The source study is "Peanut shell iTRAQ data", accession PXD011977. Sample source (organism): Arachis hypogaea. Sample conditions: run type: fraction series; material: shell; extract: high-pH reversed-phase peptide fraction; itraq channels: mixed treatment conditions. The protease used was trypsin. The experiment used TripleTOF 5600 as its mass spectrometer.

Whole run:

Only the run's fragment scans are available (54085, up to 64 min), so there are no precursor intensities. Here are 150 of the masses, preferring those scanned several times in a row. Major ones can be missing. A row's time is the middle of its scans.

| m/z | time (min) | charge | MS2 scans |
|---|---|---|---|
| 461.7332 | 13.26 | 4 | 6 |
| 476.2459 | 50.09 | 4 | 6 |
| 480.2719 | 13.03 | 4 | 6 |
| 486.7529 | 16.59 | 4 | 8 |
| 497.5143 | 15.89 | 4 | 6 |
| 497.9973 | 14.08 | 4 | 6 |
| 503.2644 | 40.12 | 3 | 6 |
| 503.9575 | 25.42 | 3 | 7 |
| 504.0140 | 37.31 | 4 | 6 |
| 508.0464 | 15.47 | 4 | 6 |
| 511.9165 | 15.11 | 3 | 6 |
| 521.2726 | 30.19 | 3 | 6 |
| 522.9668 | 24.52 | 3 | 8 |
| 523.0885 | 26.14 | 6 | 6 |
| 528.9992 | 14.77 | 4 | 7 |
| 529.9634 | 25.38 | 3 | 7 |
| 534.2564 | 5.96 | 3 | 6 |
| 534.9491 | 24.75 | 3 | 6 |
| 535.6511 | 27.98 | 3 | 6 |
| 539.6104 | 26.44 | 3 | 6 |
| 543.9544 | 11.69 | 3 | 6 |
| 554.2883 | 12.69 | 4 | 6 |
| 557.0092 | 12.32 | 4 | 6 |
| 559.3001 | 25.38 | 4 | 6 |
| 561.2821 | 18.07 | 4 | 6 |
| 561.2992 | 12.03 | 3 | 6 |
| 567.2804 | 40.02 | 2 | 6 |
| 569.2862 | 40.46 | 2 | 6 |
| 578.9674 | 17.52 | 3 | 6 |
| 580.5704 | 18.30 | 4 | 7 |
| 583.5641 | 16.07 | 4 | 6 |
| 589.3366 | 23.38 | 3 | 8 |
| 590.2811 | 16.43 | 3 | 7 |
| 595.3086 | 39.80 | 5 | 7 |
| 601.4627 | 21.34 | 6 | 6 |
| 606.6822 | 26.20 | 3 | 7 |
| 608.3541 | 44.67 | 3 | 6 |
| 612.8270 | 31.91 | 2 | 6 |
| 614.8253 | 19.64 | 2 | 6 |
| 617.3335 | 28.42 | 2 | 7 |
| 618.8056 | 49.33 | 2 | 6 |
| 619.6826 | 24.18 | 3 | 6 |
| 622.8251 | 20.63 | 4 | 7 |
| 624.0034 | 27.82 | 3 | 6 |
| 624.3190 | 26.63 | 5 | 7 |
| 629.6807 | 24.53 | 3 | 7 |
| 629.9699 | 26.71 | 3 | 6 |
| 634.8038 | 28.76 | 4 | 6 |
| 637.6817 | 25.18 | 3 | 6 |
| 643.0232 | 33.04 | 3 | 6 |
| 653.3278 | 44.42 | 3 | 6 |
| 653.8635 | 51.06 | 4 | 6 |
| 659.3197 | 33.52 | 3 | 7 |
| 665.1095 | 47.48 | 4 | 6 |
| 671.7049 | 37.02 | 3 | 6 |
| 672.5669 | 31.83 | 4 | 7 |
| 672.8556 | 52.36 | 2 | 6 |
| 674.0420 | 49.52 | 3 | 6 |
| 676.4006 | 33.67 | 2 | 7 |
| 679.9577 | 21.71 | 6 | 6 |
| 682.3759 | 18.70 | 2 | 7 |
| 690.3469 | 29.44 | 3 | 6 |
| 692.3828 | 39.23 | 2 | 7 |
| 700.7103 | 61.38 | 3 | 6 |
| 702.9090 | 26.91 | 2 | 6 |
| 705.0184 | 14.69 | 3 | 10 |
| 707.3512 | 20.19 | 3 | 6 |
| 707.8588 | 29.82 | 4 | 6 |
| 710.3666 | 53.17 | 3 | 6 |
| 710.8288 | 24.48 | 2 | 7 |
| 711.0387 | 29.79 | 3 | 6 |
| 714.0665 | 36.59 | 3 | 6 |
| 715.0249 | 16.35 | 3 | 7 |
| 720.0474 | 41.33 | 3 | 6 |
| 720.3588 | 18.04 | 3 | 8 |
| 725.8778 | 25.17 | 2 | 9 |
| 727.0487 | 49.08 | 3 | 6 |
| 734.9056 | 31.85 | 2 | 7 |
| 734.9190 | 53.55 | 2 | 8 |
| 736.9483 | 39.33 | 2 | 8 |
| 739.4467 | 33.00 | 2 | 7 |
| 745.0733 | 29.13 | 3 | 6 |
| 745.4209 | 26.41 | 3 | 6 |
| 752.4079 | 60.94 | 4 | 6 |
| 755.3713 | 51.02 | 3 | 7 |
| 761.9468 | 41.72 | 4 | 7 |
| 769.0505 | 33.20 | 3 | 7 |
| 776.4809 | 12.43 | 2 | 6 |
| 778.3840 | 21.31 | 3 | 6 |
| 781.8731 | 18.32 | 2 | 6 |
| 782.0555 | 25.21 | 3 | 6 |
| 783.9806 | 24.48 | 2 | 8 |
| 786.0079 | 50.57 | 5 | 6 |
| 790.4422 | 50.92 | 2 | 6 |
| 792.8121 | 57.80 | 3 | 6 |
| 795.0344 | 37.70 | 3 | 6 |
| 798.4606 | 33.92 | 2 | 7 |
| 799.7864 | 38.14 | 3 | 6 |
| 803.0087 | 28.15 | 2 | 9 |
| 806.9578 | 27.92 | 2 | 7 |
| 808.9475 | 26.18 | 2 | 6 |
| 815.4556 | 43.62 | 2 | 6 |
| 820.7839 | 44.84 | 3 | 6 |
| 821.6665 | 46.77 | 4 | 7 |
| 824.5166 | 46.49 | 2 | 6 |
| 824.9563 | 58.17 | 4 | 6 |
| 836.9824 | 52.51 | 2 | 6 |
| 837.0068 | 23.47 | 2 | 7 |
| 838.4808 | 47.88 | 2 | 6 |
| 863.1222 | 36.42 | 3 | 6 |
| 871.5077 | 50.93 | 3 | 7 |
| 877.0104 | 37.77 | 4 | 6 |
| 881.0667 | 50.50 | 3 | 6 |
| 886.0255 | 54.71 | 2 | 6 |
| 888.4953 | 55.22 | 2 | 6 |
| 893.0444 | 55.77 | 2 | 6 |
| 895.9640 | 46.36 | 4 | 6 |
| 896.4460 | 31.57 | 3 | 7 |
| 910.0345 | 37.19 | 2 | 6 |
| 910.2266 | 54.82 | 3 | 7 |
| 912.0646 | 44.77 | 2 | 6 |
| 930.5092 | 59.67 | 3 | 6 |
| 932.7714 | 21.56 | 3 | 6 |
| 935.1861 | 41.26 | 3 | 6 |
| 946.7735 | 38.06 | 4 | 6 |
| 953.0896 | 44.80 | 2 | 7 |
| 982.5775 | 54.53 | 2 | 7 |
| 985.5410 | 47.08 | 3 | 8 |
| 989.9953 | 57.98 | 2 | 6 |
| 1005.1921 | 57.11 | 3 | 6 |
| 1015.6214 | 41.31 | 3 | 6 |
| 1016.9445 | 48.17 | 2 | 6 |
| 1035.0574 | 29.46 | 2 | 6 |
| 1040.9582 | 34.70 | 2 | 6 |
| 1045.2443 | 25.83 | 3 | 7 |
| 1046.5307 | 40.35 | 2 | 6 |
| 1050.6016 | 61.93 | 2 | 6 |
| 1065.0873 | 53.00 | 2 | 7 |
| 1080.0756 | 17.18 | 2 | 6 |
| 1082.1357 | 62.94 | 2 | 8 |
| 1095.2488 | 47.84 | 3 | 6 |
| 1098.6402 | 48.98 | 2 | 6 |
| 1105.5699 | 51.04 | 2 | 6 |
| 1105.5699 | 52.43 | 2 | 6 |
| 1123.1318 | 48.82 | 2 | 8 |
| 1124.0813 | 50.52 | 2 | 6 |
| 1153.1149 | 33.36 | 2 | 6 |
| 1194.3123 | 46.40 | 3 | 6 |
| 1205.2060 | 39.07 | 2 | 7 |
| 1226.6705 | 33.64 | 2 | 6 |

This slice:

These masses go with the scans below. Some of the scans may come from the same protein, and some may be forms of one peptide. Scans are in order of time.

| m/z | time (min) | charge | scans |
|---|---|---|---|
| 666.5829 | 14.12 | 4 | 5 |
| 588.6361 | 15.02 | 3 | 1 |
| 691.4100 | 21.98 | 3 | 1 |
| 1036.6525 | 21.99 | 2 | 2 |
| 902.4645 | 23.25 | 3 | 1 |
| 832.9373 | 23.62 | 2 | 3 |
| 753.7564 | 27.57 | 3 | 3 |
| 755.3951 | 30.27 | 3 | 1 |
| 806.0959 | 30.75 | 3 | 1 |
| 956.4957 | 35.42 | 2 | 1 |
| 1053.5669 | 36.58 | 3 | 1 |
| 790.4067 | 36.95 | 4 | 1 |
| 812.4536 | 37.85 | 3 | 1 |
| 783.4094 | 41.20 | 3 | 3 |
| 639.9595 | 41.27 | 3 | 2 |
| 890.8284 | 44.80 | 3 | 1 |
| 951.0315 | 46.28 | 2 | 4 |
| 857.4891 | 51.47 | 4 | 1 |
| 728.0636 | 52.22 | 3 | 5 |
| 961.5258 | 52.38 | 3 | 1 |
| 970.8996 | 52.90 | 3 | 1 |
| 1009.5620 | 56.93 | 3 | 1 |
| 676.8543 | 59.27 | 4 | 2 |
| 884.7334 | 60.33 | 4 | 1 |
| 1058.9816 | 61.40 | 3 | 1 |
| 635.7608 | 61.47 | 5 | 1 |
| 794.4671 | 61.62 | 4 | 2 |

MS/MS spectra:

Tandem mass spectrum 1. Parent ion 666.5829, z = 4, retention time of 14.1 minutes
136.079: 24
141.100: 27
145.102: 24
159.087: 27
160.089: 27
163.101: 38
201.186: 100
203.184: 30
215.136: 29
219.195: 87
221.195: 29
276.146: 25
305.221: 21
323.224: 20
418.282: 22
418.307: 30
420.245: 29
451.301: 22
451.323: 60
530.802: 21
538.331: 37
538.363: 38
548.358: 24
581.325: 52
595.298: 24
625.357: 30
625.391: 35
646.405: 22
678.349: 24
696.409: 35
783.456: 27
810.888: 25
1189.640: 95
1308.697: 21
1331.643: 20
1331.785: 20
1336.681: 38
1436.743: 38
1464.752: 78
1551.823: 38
Proposed peptide: (+304.21)-LVEREEEFQSSNQSASSK(+304.21)
P(correct): 0.99
Source protein: Protein RETICULATA-RELATED 3 (Ahy_B04g071573, A0A444ZL37)
Labelled peaks: [(1189.640, "b7"), (1464.752, "b9"), (451.323, "y1"), (1336.681, "b8"), (1551.823, "b10"), (625.391, "y3"), (696.409, "y4"), (783.456, "y5"), (646.405, "b3"), (530.802, "b6^2")]

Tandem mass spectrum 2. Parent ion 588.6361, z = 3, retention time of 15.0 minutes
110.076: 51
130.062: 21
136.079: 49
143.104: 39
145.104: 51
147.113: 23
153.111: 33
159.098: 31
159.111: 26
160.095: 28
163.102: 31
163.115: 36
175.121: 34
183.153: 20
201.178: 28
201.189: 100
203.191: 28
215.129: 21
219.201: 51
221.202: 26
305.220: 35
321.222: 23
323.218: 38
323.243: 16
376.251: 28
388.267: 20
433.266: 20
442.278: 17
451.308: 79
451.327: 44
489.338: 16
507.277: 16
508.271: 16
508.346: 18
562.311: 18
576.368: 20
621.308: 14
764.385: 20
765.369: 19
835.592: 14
Proposed peptide: none found

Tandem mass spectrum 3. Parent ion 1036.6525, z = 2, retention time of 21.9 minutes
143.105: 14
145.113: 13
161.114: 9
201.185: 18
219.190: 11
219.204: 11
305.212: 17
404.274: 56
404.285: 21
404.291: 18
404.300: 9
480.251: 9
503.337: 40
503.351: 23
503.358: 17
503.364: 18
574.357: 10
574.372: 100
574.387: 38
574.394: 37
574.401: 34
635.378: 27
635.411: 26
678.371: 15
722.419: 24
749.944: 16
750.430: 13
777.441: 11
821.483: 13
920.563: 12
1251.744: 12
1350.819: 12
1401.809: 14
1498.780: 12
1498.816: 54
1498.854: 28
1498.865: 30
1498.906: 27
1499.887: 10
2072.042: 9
Proposed peptide: (+304.21)-VVAPPGVEVVVSPSK(+304.21)
P(correct): 0.99
Source protein: Subtilisin-like protease SBT1.4 (Ahy_A09g045403, A0A445BMB0)
Labelled peaks: [(574.387, "b3"), (1498.865, "y12"), (635.411, "y3"), (503.351, "b2"), (404.285, "b1"), (305.212, "cleaved tag"), (749.944, "y12^2"), (1401.809, "y11"), (1251.744, "b10"), (920.563, "y6"), (1350.819, "b11")]

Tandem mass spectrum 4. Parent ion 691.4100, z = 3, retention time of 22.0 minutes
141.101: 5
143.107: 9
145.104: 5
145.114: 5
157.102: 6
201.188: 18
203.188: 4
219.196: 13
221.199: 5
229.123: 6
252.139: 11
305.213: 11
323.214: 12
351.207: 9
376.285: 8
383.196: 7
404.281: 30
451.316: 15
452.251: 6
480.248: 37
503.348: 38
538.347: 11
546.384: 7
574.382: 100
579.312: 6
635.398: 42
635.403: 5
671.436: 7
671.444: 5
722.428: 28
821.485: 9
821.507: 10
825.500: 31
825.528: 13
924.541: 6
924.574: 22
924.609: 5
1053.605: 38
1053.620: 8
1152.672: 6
Same neutral mass as scan 3, in a different charge state and at about the same time. Shared peaks include that scan's b1, b2, b3 and y3.
Proposed peptide: (+304.21)-VVAPPGVEVVVSPSK(+304.21)
P(correct): 0.99
Source protein: Subtilisin-like protease SBT1.4 (Ahy_A09g045403, A0A445BMB0)
Labelled peaks: [(574.382, "b3"), (503.348, "b2"), (825.500, "b6"), (404.281, "b1"), (722.428, "y4"), (924.574, "b7"), (451.316, "y1"), (538.347, "y2"), (305.213, "cleaved tag"), (821.507, "y5"), (1053.620, "b8"), (376.285, "a1"), (671.436, "b4"), (546.384, "a3"), (579.312, "int(PPGVEV)"), (1152.672, "b9"), (635.403, "y3")]

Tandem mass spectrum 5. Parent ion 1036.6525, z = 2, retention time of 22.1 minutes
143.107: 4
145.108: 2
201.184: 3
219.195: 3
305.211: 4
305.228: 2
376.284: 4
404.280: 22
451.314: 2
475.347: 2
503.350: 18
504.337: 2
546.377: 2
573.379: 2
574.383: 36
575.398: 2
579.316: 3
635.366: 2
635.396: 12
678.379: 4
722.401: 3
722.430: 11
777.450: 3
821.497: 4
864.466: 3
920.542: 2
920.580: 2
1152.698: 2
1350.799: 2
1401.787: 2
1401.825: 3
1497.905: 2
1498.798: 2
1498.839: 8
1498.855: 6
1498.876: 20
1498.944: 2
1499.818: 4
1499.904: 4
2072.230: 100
Same precursor as scan 3 and at about the same time. Recurring here: scan 3's b1, b2, b3, y3, y6, y11 and y12.
Proposed peptide: (+304.21)-VVAPPGVEVVVSPSK(+304.21)
P(correct): 0.99
Source protein: Subtilisin-like protease SBT1.4 (Ahy_A09g045403, A0A445BMB0)
Labelled peaks: [(574.383, "b3"), (404.280, "b1"), (1498.876, "y12"), (503.350, "b2"), (635.396, "y3"), (722.430, "y4"), (305.211, "cleaved tag"), (821.497, "y5"), (376.284, "a1"), (1401.825, "y11"), (579.316, "int(PPGVEV)"), (451.314, "y1"), (920.580, "y6"), (475.347, "a2"), (1152.698, "b9")]

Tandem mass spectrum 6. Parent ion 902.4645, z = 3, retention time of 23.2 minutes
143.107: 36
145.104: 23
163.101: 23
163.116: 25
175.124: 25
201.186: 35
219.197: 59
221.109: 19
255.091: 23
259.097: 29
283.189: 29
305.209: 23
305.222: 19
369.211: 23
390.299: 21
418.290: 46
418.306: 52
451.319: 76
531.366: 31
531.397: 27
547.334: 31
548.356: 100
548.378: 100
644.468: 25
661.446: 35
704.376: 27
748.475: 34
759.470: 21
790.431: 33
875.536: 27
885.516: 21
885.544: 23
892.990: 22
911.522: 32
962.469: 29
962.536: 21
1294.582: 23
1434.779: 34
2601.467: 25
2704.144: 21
Proposed peptide: (+304.21)-EIDQGDSTSGEELEYSLPK(+304.21)
P(correct): 0.90
Source protein: Uncharacterized protein (Ahy_Scaffold1g107054, A0A444WUF3)
Labelled peaks: [(548.378, "y2"), (451.319, "y1"), (661.446, "y3"), (748.475, "y4"), (790.431, "b4"), (547.334, "b2"), (962.469, "b6"), (1294.582, "b10"), (305.209, "cleaved tag")]

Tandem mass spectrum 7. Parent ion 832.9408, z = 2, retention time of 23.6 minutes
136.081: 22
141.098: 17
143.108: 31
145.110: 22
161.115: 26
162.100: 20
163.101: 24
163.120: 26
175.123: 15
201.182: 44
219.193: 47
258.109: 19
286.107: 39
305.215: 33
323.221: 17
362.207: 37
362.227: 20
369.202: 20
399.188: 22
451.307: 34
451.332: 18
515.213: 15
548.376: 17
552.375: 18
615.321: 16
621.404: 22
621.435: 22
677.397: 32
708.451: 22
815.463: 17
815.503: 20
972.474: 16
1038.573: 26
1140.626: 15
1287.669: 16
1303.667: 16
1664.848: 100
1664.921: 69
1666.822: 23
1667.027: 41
Proposed peptide: (+42.01)-GDAIDLTGDGGVTK(+304.21)
P(correct): 0.90
Source protein: peptidylprolyl isomerase (Ahy_A07g032078, A0A445C5Y3)
Labelled peaks: [(286.107, "b3"), (305.215, "cleaved tag"), (1038.573, "y8"), (399.188, "b4"), (708.451, "y4"), (258.109, "a3"), (552.375, "y2")]

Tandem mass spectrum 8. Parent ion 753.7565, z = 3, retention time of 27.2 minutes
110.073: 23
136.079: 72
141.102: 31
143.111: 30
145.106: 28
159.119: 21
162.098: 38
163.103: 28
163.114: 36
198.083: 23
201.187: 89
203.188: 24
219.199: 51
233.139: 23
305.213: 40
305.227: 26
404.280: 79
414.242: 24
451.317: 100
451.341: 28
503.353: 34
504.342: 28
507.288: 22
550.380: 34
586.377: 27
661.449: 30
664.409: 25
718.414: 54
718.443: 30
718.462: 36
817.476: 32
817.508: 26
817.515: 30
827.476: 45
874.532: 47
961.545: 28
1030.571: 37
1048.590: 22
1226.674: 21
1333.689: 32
Proposed peptide: (+304.21)-VVTNVGSSVDAVYNVK(+304.21)
P(correct): 0.99
Source protein: Subtilisin-like protease SBT1.4 (Ahy_A09g045403, A0A445BMB0)
Labelled peaks: [(451.317, "y1"), (404.280, "b1"), (874.532, "b6"), (305.213, "cleaved tag"), (1030.571, "b8-H2O"), (503.353, "b2"), (550.380, "y2"), (718.443, "b4"), (961.545, "b7"), (586.377, "b3-H2O"), (817.508, "b5"), (414.242, "y4^2"), (1048.590, "b8")]

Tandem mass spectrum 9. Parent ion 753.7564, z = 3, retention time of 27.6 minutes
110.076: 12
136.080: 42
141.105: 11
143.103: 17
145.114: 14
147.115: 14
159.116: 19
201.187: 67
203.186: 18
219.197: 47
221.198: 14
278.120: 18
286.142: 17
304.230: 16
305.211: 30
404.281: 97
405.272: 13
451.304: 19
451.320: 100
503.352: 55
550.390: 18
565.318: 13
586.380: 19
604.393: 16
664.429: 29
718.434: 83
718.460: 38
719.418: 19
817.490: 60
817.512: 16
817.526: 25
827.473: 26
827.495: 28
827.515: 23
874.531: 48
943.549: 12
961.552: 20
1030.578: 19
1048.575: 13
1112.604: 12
Same precursor as scan 8 and at about the same time. Shared peaks include scan 8's b2, b4, b5, b6, b7, b8, y1 and y2.
Proposed peptide: (+304.21)-VVTNVGSSVDAVYNVK(+304.21)
P(correct): 0.99
Source protein: Subtilisin-like protease SBT1.4 (Ahy_A09g045403, A0A445BMB0)
Labelled peaks: [(451.320, "y1"), (404.281, "b1"), (718.434, "b4"), (503.352, "b2"), (874.531, "b6"), (305.211, "cleaved tag"), (664.429, "y3"), (827.495, "y4"), (961.552, "b7"), (586.380, "b3-H2O"), (1030.578, "b8-H2O"), (550.390, "y2"), (286.142, "int(VDA)"), (604.393, "b3"), (817.512, "b5"), (1048.575, "b8"), (943.549, "b7-H2O"), (1112.604, "y7")]

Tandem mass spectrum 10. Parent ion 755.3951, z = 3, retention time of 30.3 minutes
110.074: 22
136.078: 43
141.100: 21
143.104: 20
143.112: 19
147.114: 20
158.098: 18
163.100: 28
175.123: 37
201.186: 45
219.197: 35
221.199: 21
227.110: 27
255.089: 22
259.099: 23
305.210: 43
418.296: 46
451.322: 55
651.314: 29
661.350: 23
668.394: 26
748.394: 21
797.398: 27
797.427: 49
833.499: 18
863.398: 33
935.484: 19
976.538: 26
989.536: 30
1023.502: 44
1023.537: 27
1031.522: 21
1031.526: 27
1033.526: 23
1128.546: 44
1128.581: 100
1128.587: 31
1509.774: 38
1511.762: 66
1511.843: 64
Proposed peptide: (+304.21)-SLYEPEIPPC(+57.02)LQGTTVR
P(correct): 0.90
Source protein: Pyrophosphate--fructose 6-phosphate 1-phosphotransferase subunit alpha (PFP-ALPHA, A0A444XAW9)
Labelled peaks: [(1128.581, "y10"), (797.427, "b4"), (305.210, "cleaved tag"), (136.078, "imm. Y"), (1031.526, "y9"), (1023.537, "b6"), (668.394, "b3"), (661.350, "y6")]

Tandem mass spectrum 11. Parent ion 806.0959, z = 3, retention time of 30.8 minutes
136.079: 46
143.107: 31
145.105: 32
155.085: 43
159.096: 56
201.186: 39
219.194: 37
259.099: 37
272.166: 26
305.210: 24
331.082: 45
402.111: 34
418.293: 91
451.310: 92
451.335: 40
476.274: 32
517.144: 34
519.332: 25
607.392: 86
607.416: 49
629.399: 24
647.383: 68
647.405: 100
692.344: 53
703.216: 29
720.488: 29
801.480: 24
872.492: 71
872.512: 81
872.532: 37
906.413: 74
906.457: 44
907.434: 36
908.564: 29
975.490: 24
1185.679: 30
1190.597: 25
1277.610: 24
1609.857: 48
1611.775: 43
Proposed peptide: (+304.21)-LTQPGAPGLSGNLVDSEGFPR
P(correct): 0.90
Source protein: Nas2 N-terminal domain-containing protein (Ahy_B03g064874, A0A445A0G2)
Labelled peaks: [(647.405, "b3"), (418.293, "b1"), (872.512, "b6"), (692.344, "y6"), (1190.597, "y11"), (629.399, "b3-H2O"), (801.480, "b5"), (1277.610, "y12")]

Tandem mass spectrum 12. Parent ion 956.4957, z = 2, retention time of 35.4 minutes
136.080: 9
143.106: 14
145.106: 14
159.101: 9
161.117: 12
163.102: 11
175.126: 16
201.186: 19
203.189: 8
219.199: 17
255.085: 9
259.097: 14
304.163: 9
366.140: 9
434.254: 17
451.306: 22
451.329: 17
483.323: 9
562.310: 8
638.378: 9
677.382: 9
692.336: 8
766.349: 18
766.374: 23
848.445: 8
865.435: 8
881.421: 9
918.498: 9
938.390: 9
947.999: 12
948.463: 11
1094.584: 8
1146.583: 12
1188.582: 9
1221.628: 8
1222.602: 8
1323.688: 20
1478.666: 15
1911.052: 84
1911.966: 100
Proposed peptide: (+304.21)-EQENLIDVFSEER
P(correct): 0.90
Source protein: Morc S5 domain-containing protein (Ahy_B03g063964, A0A444ZYD3)
Labelled peaks: [(1911.966, "precursor"), (766.374, "y6"), (434.254, "b1"), (1146.583, "b7"), (918.498, "b5"), (304.163, "y2"), (562.310, "b2"), (1221.628, "y10")]

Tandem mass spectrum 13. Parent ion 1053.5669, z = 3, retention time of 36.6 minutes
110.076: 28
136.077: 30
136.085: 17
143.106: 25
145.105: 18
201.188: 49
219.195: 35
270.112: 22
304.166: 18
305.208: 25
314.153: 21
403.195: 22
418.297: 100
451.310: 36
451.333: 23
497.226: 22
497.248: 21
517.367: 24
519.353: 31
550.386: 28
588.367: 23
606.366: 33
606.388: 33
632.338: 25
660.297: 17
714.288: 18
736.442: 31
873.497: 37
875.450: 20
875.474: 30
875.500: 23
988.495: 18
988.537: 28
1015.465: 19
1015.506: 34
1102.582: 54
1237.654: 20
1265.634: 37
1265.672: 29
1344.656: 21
Proposed peptide: (+304.21)-LTSPGDLNYPSFAVEFGADHGEVK(+304.21)
P(correct): 0.90
Source protein: Subtilisin-like protease SBT1.4 (Ahy_A09g045403, A0A445BMB0)
Labelled peaks: [(418.297, "b1"), (873.497, "y5"), (451.310, "y1"), (606.366, "b3"), (736.442, "y4"), (519.353, "b2"), (875.474, "b6"), (136.077, "imm. Y"), (1265.672, "b9"), (988.537, "y6"), (550.386, "y2"), (632.338, "y9^2"), (588.367, "b3-H2O"), (403.195, "int(PSFA)"), (660.297, "int(PGDLNY)")]

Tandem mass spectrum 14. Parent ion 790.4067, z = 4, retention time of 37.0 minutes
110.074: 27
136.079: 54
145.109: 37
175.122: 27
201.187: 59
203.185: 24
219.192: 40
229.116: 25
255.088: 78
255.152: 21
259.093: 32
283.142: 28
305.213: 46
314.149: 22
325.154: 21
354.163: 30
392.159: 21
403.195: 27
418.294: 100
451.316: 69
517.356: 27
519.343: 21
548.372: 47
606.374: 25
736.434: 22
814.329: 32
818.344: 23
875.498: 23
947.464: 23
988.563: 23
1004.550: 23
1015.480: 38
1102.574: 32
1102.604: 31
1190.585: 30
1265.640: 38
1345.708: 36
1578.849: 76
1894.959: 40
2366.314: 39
The same neutral mass as scan 13, at another charge and at about the same time. Recurring here: that scan's b1, b2, b3 and y1.
Proposed peptide: (+304.21)-LTSPGDLNYPSFAVEFGADHGEVK(+304.21)
P(correct): 0.90
Source protein: Subtilisin-like protease SBT1.4 (Ahy_A09g045403, A0A445BMB0)
Labelled peaks: [(418.294, "b1"), (451.316, "y1"), (305.213, "cleaved tag"), (1345.708, "b10-NH3"), (1102.604, "b8"), (403.195, "int(PSFA)"), (606.374, "b3"), (988.563, "b7"), (519.343, "b2")]

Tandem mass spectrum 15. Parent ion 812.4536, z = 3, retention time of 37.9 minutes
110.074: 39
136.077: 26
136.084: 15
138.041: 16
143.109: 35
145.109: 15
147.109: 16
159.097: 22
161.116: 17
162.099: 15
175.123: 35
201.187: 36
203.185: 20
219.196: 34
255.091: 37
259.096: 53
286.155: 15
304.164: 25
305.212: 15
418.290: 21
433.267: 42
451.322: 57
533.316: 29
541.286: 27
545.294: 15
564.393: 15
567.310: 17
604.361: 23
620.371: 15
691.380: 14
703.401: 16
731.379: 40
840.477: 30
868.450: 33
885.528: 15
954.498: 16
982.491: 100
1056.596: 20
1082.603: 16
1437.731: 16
Proposed peptide: (+304.21)-QSPGGHNVIWGLYSALK(+304.21)
P(correct): 0.99
Source protein: Pyrophosphate--fructose 6-phosphate 1-phosphotransferase subunit alpha (PFP-ALPHA, A0A444XAW9)
Labelled peaks: [(982.491, "b7"), (451.322, "y1"), (433.267, "b1"), (731.379, "b5"), (868.450, "b6"), (541.286, "b8^2"), (136.077, "imm. Y"), (954.498, "a7"), (1437.731, "b11"), (703.401, "a5"), (885.528, "y5"), (305.212, "cleaved tag"), (564.393, "y2")]

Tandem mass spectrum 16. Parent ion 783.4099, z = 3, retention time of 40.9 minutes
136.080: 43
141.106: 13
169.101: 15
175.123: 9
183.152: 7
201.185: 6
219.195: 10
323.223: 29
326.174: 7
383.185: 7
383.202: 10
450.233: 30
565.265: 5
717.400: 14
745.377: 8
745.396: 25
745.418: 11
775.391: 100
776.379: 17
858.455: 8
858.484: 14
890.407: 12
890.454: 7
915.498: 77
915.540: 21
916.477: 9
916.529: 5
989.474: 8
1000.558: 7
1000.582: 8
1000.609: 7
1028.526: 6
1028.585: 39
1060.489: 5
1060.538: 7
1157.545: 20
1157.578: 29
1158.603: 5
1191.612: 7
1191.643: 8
Proposed peptide: (+304.21)-Q(-17.03)ISELGIYPAVDPLDSTSR
P(correct): 0.70
Also possible: something else (confidence 0.30)
Source protein: ATP synthase subunit beta (Ahy_B09g099922, A0A444XW75), if the peptide is right
Labelled peaks: [(775.391, "y7"), (915.498, "b6"), (1028.585, "b7"), (450.233, "y4"), (1157.578, "y11"), (745.396, "b4"), (717.400, "a4"), (858.484, "b5"), (890.407, "y8"), (989.474, "y9"), (1191.643, "b8"), (1060.538, "y10"), (565.265, "y5")]

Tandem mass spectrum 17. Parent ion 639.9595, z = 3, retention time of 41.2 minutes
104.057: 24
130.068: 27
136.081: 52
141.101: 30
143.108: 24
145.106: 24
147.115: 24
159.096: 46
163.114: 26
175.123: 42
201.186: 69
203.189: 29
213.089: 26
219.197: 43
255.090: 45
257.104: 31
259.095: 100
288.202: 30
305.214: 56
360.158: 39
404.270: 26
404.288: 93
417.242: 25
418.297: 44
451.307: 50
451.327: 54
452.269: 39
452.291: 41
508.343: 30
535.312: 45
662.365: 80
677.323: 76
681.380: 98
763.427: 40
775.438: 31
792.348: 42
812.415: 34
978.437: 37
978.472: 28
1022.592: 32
Proposed peptide: (+304.21)-FTQMQWDMEELR
P(correct): 0.99
Source protein: PX domain-containing protein (Ahy_B08g089336, A0A444XXA6)
Labelled peaks: [(681.380, "b3"), (677.323, "y5"), (535.312, "b2-H2O"), (792.348, "y6"), (452.269, "b1"), (978.437, "y7"), (812.415, "b4"), (288.202, "y2"), (417.242, "y3")]

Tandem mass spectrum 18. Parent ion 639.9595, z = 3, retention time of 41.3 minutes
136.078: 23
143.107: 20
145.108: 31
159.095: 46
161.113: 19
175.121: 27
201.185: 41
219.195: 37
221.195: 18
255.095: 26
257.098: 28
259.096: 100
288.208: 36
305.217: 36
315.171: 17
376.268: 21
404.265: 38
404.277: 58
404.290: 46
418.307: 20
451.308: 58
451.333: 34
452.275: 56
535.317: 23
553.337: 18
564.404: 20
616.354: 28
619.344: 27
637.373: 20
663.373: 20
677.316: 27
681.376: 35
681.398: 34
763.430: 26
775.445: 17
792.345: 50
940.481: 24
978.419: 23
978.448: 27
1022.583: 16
Same precursor as scan 17 and at about the same time. Shared peaks include that scan's b1, y2, y5, y6 and y7.
Proposed peptide: (+304.21)-FTQMQWDMEELR
P(correct): 0.99
Source protein: PX domain-containing protein (Ahy_B08g089336, A0A444XXA6)
Labelled peaks: [(452.275, "b1"), (792.345, "y6"), (159.095, "imm. W"), (305.217, "cleaved tag"), (288.208, "y2"), (681.398, "b3"), (175.121, "y1"), (978.448, "y7"), (677.316, "y5"), (940.481, "b5"), (535.317, "b2-H2O"), (663.373, "b3-H2O"), (553.337, "b2")]

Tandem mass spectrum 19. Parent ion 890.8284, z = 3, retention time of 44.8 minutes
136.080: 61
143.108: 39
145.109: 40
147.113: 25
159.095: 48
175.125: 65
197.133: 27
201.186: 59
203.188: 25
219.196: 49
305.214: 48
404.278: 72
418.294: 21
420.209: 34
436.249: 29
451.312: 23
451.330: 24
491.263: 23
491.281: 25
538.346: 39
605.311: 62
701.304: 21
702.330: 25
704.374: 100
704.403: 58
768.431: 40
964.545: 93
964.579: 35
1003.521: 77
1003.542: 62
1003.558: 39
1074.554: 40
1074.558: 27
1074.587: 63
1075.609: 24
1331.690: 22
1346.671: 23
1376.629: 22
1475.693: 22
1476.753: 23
Proposed peptide: (+304.21)-ADNVWLAAEGVYLPVTESK(+304.21)
P(correct): 0.99
Source protein: MIR domain-containing protein (Ahy_B10g104586, A0A444X5X9)
Labelled peaks: [(704.374, "b4"), (964.545, "y6"), (1074.587, "b7"), (605.311, "b3"), (768.431, "y4"), (538.346, "y2"), (1003.558, "b6"), (491.281, "b2"), (451.312, "y1"), (1331.690, "b10")]

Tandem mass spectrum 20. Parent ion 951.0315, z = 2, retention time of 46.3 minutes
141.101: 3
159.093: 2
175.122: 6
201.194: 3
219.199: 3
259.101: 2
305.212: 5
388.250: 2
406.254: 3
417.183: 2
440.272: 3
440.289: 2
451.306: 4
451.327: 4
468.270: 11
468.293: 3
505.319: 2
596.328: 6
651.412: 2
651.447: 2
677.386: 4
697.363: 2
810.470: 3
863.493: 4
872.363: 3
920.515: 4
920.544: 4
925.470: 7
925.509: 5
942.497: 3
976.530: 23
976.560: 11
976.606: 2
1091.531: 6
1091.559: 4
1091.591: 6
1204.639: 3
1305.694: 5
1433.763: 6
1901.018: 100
Proposed peptide: (+304.21)-YQTLN(+0.98)GIEFLLER
P(correct): 0.90
Source protein: Protein RETICULATA-RELATED 3 (Ahy_B04g071573, A0A444ZL37)
Labelled peaks: [(1901.018, "precursor"), (468.270, "b1"), (976.560, "y8"), (1433.763, "y12"), (175.122, "y1"), (596.328, "b2"), (1305.694, "y11"), (925.509, "b5"), (305.212, "cleaved tag"), (1091.559, "y9"), (677.386, "y5"), (810.470, "b4"), (942.497, "precursor-NH3^2"), (1204.639, "y10"), (697.363, "b3"), (440.289, "a1")]

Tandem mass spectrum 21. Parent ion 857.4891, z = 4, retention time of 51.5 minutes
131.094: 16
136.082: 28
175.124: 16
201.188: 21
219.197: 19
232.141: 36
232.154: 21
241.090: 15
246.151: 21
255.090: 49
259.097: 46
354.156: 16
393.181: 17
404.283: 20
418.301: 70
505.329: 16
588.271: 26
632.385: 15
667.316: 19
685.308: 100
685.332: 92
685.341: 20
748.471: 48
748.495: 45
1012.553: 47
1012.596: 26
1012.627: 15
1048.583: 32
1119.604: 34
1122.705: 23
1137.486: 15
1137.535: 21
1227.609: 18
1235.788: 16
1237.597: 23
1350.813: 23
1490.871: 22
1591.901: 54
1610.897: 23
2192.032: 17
Proposed peptide: (+304.21)-LNLHGIVAIDSATLLEEEEVDIPISK(+304.21)
P(correct): 0.60
Also possible: something else (confidence 0.40)
Source protein: Uncharacterized protein (Ahy_A09g046565, A0A445BQ62), if the peptide is right
Labelled peaks: [(418.301, "b1"), (748.495, "y4"), (1350.813, "b10"), (1122.705, "b8"), (1490.871, "b12-H2O"), (1235.788, "b9")]

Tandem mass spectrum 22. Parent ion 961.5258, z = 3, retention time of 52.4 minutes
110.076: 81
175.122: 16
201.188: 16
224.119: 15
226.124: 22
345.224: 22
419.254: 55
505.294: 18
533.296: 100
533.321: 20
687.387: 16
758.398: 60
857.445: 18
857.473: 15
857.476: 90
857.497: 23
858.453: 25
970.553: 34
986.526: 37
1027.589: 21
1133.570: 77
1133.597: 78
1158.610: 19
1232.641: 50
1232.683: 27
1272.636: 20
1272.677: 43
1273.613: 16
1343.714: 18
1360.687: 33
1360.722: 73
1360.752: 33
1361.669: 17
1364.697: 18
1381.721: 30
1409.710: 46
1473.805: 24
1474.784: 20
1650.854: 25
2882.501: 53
Proposed peptide: (+304.21)-NNPQVLGMNHIQVFEAVVNELGR
P(correct): 0.99
Source protein: Glycoside hydrolase family 5 domain-containing protein (Ahy_A02g005385, A0A445E6U9)
Labelled peaks: [(533.296, "b2"), (857.476, "b5"), (1133.597, "y10"), (1360.722, "y12"), (758.398, "b4"), (419.254, "b1"), (1232.641, "y22^2"), (1409.710, "b10"), (1272.677, "b9"), (986.526, "y9"), (970.553, "b6"), (1232.683, "y11"), (1650.854, "b12"), (1473.805, "y13"), (345.224, "y3"), (1027.589, "b7"), (1158.610, "b8"), (505.294, "a2"), (1343.714, "y12-NH3"), (687.387, "y6"), (175.122, "y1")]

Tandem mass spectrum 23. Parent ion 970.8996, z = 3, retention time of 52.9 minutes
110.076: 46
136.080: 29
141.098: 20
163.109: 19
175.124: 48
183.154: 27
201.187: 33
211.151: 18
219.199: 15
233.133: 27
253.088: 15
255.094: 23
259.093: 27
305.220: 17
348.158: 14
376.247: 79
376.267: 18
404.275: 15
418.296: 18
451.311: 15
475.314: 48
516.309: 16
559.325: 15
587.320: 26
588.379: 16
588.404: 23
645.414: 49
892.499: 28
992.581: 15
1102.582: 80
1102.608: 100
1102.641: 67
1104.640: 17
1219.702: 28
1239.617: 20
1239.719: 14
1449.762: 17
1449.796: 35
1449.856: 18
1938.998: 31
Proposed peptide: (+304.21)-AVLGPYSNLLEPIHPLYNVVLER
P(correct): 0.90
Source protein: Protein farnesyltransferase subunit beta (Ahy_B05g075798, A0A444Z231)
Labelled peaks: [(376.247, "b1"), (1102.641, "y9"), (645.414, "b4"), (475.314, "b2"), (1449.796, "y12"), (1219.702, "b9"), (892.499, "y7"), (587.320, "int(PLYNV)"), (588.404, "b3"), (516.309, "y4"), (992.581, "b7")]

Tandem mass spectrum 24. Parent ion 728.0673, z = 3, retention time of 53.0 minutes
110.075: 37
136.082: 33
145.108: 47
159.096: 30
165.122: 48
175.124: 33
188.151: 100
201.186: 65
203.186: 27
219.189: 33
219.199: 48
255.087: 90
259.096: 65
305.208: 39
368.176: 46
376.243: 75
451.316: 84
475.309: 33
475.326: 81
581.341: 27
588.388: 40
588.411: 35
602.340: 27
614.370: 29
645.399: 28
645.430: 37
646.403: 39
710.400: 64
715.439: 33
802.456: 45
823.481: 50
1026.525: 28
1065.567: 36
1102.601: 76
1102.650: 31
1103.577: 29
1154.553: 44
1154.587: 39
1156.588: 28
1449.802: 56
Proposed peptide: (+304.21)-YLEISDEILSTYK(+304.21)
P(correct): 0.99
Source protein: Pyrophosphate--fructose 6-phosphate 1-phosphotransferase subunit alpha (PFP-ALPHA, A0A444XAW9)
Labelled peaks: [(451.316, "y1"), (710.400, "b3"), (823.481, "b4"), (802.456, "y4"), (1154.587, "b7"), (614.370, "y2")]

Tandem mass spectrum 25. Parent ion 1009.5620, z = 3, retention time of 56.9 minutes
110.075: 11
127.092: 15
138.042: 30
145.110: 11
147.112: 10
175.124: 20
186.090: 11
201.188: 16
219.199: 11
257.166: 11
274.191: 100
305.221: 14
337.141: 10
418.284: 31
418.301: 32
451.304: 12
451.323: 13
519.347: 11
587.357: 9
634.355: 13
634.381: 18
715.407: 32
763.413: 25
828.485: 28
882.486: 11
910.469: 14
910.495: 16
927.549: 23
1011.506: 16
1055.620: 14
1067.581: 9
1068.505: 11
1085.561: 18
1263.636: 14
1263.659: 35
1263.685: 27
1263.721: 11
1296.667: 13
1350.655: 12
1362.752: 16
Proposed peptide: (+304.21)-DEFTGK(+304.21)GAIGQVC(+57.02)QVIGAVVDVR
P(correct): 0.90
Source protein: ATP synthase subunit beta (Ahy_B09g099922, A0A444XW75)
Labelled peaks: [(274.191, "y2"), (715.407, "y7"), (828.485, "y8"), (927.549, "y9"), (1055.620, "y10"), (257.166, "y2-NH3"), (587.357, "y5")]

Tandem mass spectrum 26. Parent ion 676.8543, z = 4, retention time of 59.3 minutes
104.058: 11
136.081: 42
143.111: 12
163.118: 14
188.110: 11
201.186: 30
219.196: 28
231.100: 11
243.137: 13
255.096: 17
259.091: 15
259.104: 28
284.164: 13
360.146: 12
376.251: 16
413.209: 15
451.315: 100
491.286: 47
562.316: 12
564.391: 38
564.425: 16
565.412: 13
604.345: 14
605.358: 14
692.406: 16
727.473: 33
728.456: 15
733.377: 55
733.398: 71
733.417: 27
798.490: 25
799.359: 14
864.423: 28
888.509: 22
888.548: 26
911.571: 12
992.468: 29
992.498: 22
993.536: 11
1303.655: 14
Proposed peptide: (+304.21)-ADLEMQIESLTEELAYLK(+304.21)
P(correct): 0.99
Source protein: Keratin, type I cytoskeletal 10 (KRT10, P13645, Homo sapiens) (or a close relative), a common contaminant
Labelled peaks: [(451.315, "y1"), (733.398, "b4"), (491.286, "b2"), (727.473, "y3"), (798.490, "y4"), (992.498, "b6"), (376.251, "b1"), (692.406, "y9^2"), (1303.655, "b9-H2O"), (911.571, "y5")]

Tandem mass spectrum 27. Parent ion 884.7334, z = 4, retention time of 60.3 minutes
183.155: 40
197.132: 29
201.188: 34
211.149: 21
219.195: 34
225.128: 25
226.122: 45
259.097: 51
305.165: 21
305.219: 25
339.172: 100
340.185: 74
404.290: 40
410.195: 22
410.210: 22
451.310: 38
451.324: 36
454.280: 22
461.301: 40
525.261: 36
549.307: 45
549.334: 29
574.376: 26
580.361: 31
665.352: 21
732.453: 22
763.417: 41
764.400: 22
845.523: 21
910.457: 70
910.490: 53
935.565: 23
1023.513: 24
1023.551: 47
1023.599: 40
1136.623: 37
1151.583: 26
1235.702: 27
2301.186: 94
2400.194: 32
Proposed peptide: (+304.21)-VGLTGLTVAEHFRDAEGQDVLLFVDNIFR
P(correct): 0.90
Source protein: ATP synthase subunit beta (Ahy_B09g099922, A0A444XW75)
Labelled peaks: [(2301.186, "b19"), (910.490, "y7"), (1023.551, "y8"), (549.307, "y4"), (763.417, "y6"), (461.301, "b2"), (1235.702, "y10"), (574.376, "b3"), (764.400, "y19^3"), (732.453, "b5"), (305.165, "y2-NH3")]

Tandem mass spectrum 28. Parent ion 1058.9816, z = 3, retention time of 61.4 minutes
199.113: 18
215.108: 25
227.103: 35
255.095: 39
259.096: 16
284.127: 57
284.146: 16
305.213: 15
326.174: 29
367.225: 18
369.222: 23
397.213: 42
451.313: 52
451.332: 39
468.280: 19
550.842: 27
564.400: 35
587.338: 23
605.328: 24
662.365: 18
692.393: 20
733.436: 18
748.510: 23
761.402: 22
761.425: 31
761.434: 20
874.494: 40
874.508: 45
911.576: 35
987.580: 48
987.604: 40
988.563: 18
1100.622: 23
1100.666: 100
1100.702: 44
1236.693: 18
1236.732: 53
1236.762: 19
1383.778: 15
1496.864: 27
Proposed peptide: (+304.21)-YHGVILLPEGLIESIPEVYALLK(+304.21)
P(correct): 0.99
Source protein: Pyrophosphate--fructose 6-phosphate 1-phosphotransferase subunit alpha (PFP-ALPHA, A0A444XAW9)
Labelled peaks: [(1100.666, "b7"), (451.313, "y1"), (874.508, "b5"), (987.604, "b6"), (227.103, "int(PE)"), (564.400, "y2"), (911.576, "y5"), (761.425, "b4"), (1496.864, "b11"), (550.842, "b7^2"), (605.328, "b2"), (748.510, "y4"), (692.393, "b10^2"), (468.280, "b1"), (1236.762, "y8"), (662.365, "b3"), (305.213, "cleaved tag"), (1383.778, "b10")]

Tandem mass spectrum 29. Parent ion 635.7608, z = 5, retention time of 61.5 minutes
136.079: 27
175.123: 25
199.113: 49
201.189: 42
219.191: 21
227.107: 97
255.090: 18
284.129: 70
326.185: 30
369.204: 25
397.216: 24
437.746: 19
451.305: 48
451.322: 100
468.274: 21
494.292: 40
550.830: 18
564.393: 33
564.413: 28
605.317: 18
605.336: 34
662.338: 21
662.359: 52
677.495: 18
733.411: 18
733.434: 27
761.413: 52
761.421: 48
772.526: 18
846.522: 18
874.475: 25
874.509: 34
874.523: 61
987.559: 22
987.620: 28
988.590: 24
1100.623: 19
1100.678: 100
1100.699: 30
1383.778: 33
The same neutral mass as scan 28, in a different charge state and at about the same time. Shared peaks include that scan's b2, b3, b4, b5, b7, b10, y1 and y2.
Proposed peptide: (+304.21)-YHGVILLPEGLIESIPEVYALLK(+304.21)
P(correct): 0.99
Source protein: Pyrophosphate--fructose 6-phosphate 1-phosphotransferase subunit alpha (PFP-ALPHA, A0A444XAW9)
Labelled peaks: [(451.322, "y1"), (1100.678, "b7"), (662.359, "b3"), (761.421, "b4"), (494.292, "b6^2"), (874.509, "b5"), (605.336, "b2"), (564.393, "y2"), (1383.778, "b10"), (733.434, "a4"), (468.274, "b1"), (677.495, "y3")]

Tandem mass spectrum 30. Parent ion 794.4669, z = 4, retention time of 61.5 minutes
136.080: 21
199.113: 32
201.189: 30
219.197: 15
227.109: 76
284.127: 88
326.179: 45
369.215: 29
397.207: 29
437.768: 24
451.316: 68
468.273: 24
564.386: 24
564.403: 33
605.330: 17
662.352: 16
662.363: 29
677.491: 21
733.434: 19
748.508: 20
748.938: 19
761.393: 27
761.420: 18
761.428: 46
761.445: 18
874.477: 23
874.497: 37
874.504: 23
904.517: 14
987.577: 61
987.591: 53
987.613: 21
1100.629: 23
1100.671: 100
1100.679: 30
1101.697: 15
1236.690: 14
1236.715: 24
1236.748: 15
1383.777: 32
Same neutral mass as scan 29, at another charge and at about the same time. The peaks in common include scan 29's b3, b4, b5, b7, b10, y1, y2 and y3.
Proposed peptide: (+304.21)-YHGVILLPEGLIESIPEVYALLK(+304.21)
P(correct): 0.99
Source protein: Pyrophosphate--fructose 6-phosphate 1-phosphotransferase subunit alpha (PFP-ALPHA, A0A444XAW9)
Labelled peaks: [(451.316, "y1"), (987.591, "b6"), (761.428, "b4"), (564.403, "y2"), (1383.777, "b10"), (1100.679, "b7"), (397.207, "int(LPEG)"), (468.273, "b1"), (874.504, "b5"), (677.491, "y3"), (748.508, "y4"), (748.938, "b11^2"), (605.330, "b2"), (662.352, "b3"), (1236.748, "y8"), (904.517, "b14-H2O^2")]

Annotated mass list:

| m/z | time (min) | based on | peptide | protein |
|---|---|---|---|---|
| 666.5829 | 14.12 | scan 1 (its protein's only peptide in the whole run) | (+304.21)-LVEREEEFQSSNQSASSK(+304.21) | Protein RETICULATA-RELATED 3 (A0A444ZL37) (rests on one peptide) |
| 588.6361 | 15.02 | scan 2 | unknown | - |
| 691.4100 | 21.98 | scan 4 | (+304.21)-VVAPPGVEVVVSPSK(+304.21) | Subtilisin-like protease SBT1.4 (A0A445BMB0) |
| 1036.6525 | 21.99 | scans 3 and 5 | (+304.21)-VVAPPGVEVVVSPSK(+304.21) | Subtilisin-like protease SBT1.4 (A0A445BMB0) |
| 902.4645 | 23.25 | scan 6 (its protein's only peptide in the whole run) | (+304.21)-EIDQGDSTSGEELEYSLPK(+304.21) | Uncharacterized protein (A0A444WUF3) (rests on one peptide) |
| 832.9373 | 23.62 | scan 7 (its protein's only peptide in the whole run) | (+42.01)-GDAIDLTGDGGVTK(+304.21) | peptidylprolyl isomerase (A0A445C5Y3) (rests on one peptide) |
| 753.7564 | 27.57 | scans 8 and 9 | (+304.21)-VVTNVGSSVDAVYNVK(+304.21) | Subtilisin-like protease SBT1.4 (A0A445BMB0) |
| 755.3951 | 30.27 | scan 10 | (+304.21)-SLYEPEIPPC(+57.02)LQGTTVR | PFP-ALPHA |
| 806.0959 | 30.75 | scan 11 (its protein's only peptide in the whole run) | (+304.21)-LTQPGAPGLSGNLVDSEGFPR | Nas2 N-terminal domain-containing protein (A0A445A0G2) (rests on one peptide) |
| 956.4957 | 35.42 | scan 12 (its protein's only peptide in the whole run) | (+304.21)-EQENLIDVFSEER | Morc S5 domain-containing protein (A0A444ZYD3) (rests on one peptide) |
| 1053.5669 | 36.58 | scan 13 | (+304.21)-LTSPGDLNYPSFAVEFGADHGEVK(+304.21) | Subtilisin-like protease SBT1.4 (A0A445BMB0) |
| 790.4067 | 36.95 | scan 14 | (+304.21)-LTSPGDLNYPSFAVEFGADHGEVK(+304.21) | Subtilisin-like protease SBT1.4 (A0A445BMB0) |
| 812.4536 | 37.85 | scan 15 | (+304.21)-QSPGGHNVIWGLYSALK(+304.21) | PFP-ALPHA |
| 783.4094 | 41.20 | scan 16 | (+304.21)-Q(-17.03)ISELGIYPAVDPLDSTSR (uncertain) | ATP synthase subunit beta (A0A444XW75), if the peptide is right |
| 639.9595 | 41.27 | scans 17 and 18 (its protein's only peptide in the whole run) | (+304.21)-FTQMQWDMEELR | PX domain-containing protein (A0A444XXA6) (rests on one peptide) |
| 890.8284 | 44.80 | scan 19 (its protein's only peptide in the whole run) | (+304.21)-ADNVWLAAEGVYLPVTESK(+304.21) | MIR domain-containing protein (A0A444X5X9) (rests on one peptide) |
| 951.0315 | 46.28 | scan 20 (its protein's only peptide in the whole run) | (+304.21)-YQTLN(+0.98)GIEFLLER | Protein RETICULATA-RELATED 3 (A0A444ZL37) (rests on one peptide) |
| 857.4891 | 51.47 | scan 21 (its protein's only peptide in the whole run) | (+304.21)-LNLHGIVAIDSATLLEEEEVDIPISK(+304.21) (uncertain) | Uncharacterized protein (A0A445BQ62), if the peptide is right (rests on one peptide) |
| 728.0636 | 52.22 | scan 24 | (+304.21)-YLEISDEILSTYK(+304.21) | PFP-ALPHA |
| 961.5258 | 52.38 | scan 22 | (+304.21)-NNPQVLGMNHIQVFEAVVNELGR | Glycoside hydrolase family 5 domain-containing protein (A0A445E6U9) |
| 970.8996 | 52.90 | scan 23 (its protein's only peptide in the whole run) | (+304.21)-AVLGPYSNLLEPIHPLYNVVLER | Protein farnesyltransferase subunit beta (A0A444Z231) (rests on one peptide) |
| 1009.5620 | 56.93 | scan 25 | (+304.21)-DEFTGK(+304.21)GAIGQVC(+57.02)QVIGAVVDVR | ATP synthase subunit beta (A0A444XW75) |
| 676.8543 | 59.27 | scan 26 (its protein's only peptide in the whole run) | (+304.21)-ADLEMQIESLTEELAYLK(+304.21) | KRT10 of Homo sapiens (or a close relative), a contaminant (rests on one peptide) |
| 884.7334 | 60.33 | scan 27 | (+304.21)-VGLTGLTVAEHFRDAEGQDVLLFVDNIFR | ATP synthase subunit beta (A0A444XW75) |
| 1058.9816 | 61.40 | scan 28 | (+304.21)-YHGVILLPEGLIESIPEVYALLK(+304.21) | PFP-ALPHA |
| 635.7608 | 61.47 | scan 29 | (+304.21)-YHGVILLPEGLIESIPEVYALLK(+304.21) | PFP-ALPHA |
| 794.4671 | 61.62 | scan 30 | (+304.21)-YHGVILLPEGLIESIPEVYALLK(+304.21) | PFP-ALPHA |

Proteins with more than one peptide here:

- Scans 1 and 20: 2 peptides of Protein RETICULATA-RELATED 3 (Ahy_B04g071573, A0A444ZL37). These scans cover residues 259-271 and 332-349 of its 349 residues.
- Scans 3, 4, 5, 8, 9, 13 and 14: 3 peptides of Subtilisin-like protease SBT1.4 (Ahy_A09g045403, A0A445BMB0). These scans cover residues 670-693 and 697-727 of its 783 residues.
- Scans 10, 15, 24, 28, 29 and 30: 4 peptides of Pyrophosphate--fructose 6-phosphate 1-phosphotransferase subunit alpha (PFP-ALPHA, A0A444XAW9). These scans cover residues 54-70, 132-148, 171-183 and 353-375 of its 652 residues.
- Scans 25 and 27: 2 peptides of ATP synthase subunit beta (Ahy_B09g099922, A0A444XW75). These scans cover residues 81-103 and 323-351 of its 570 residues. Scan 16 may belong here too.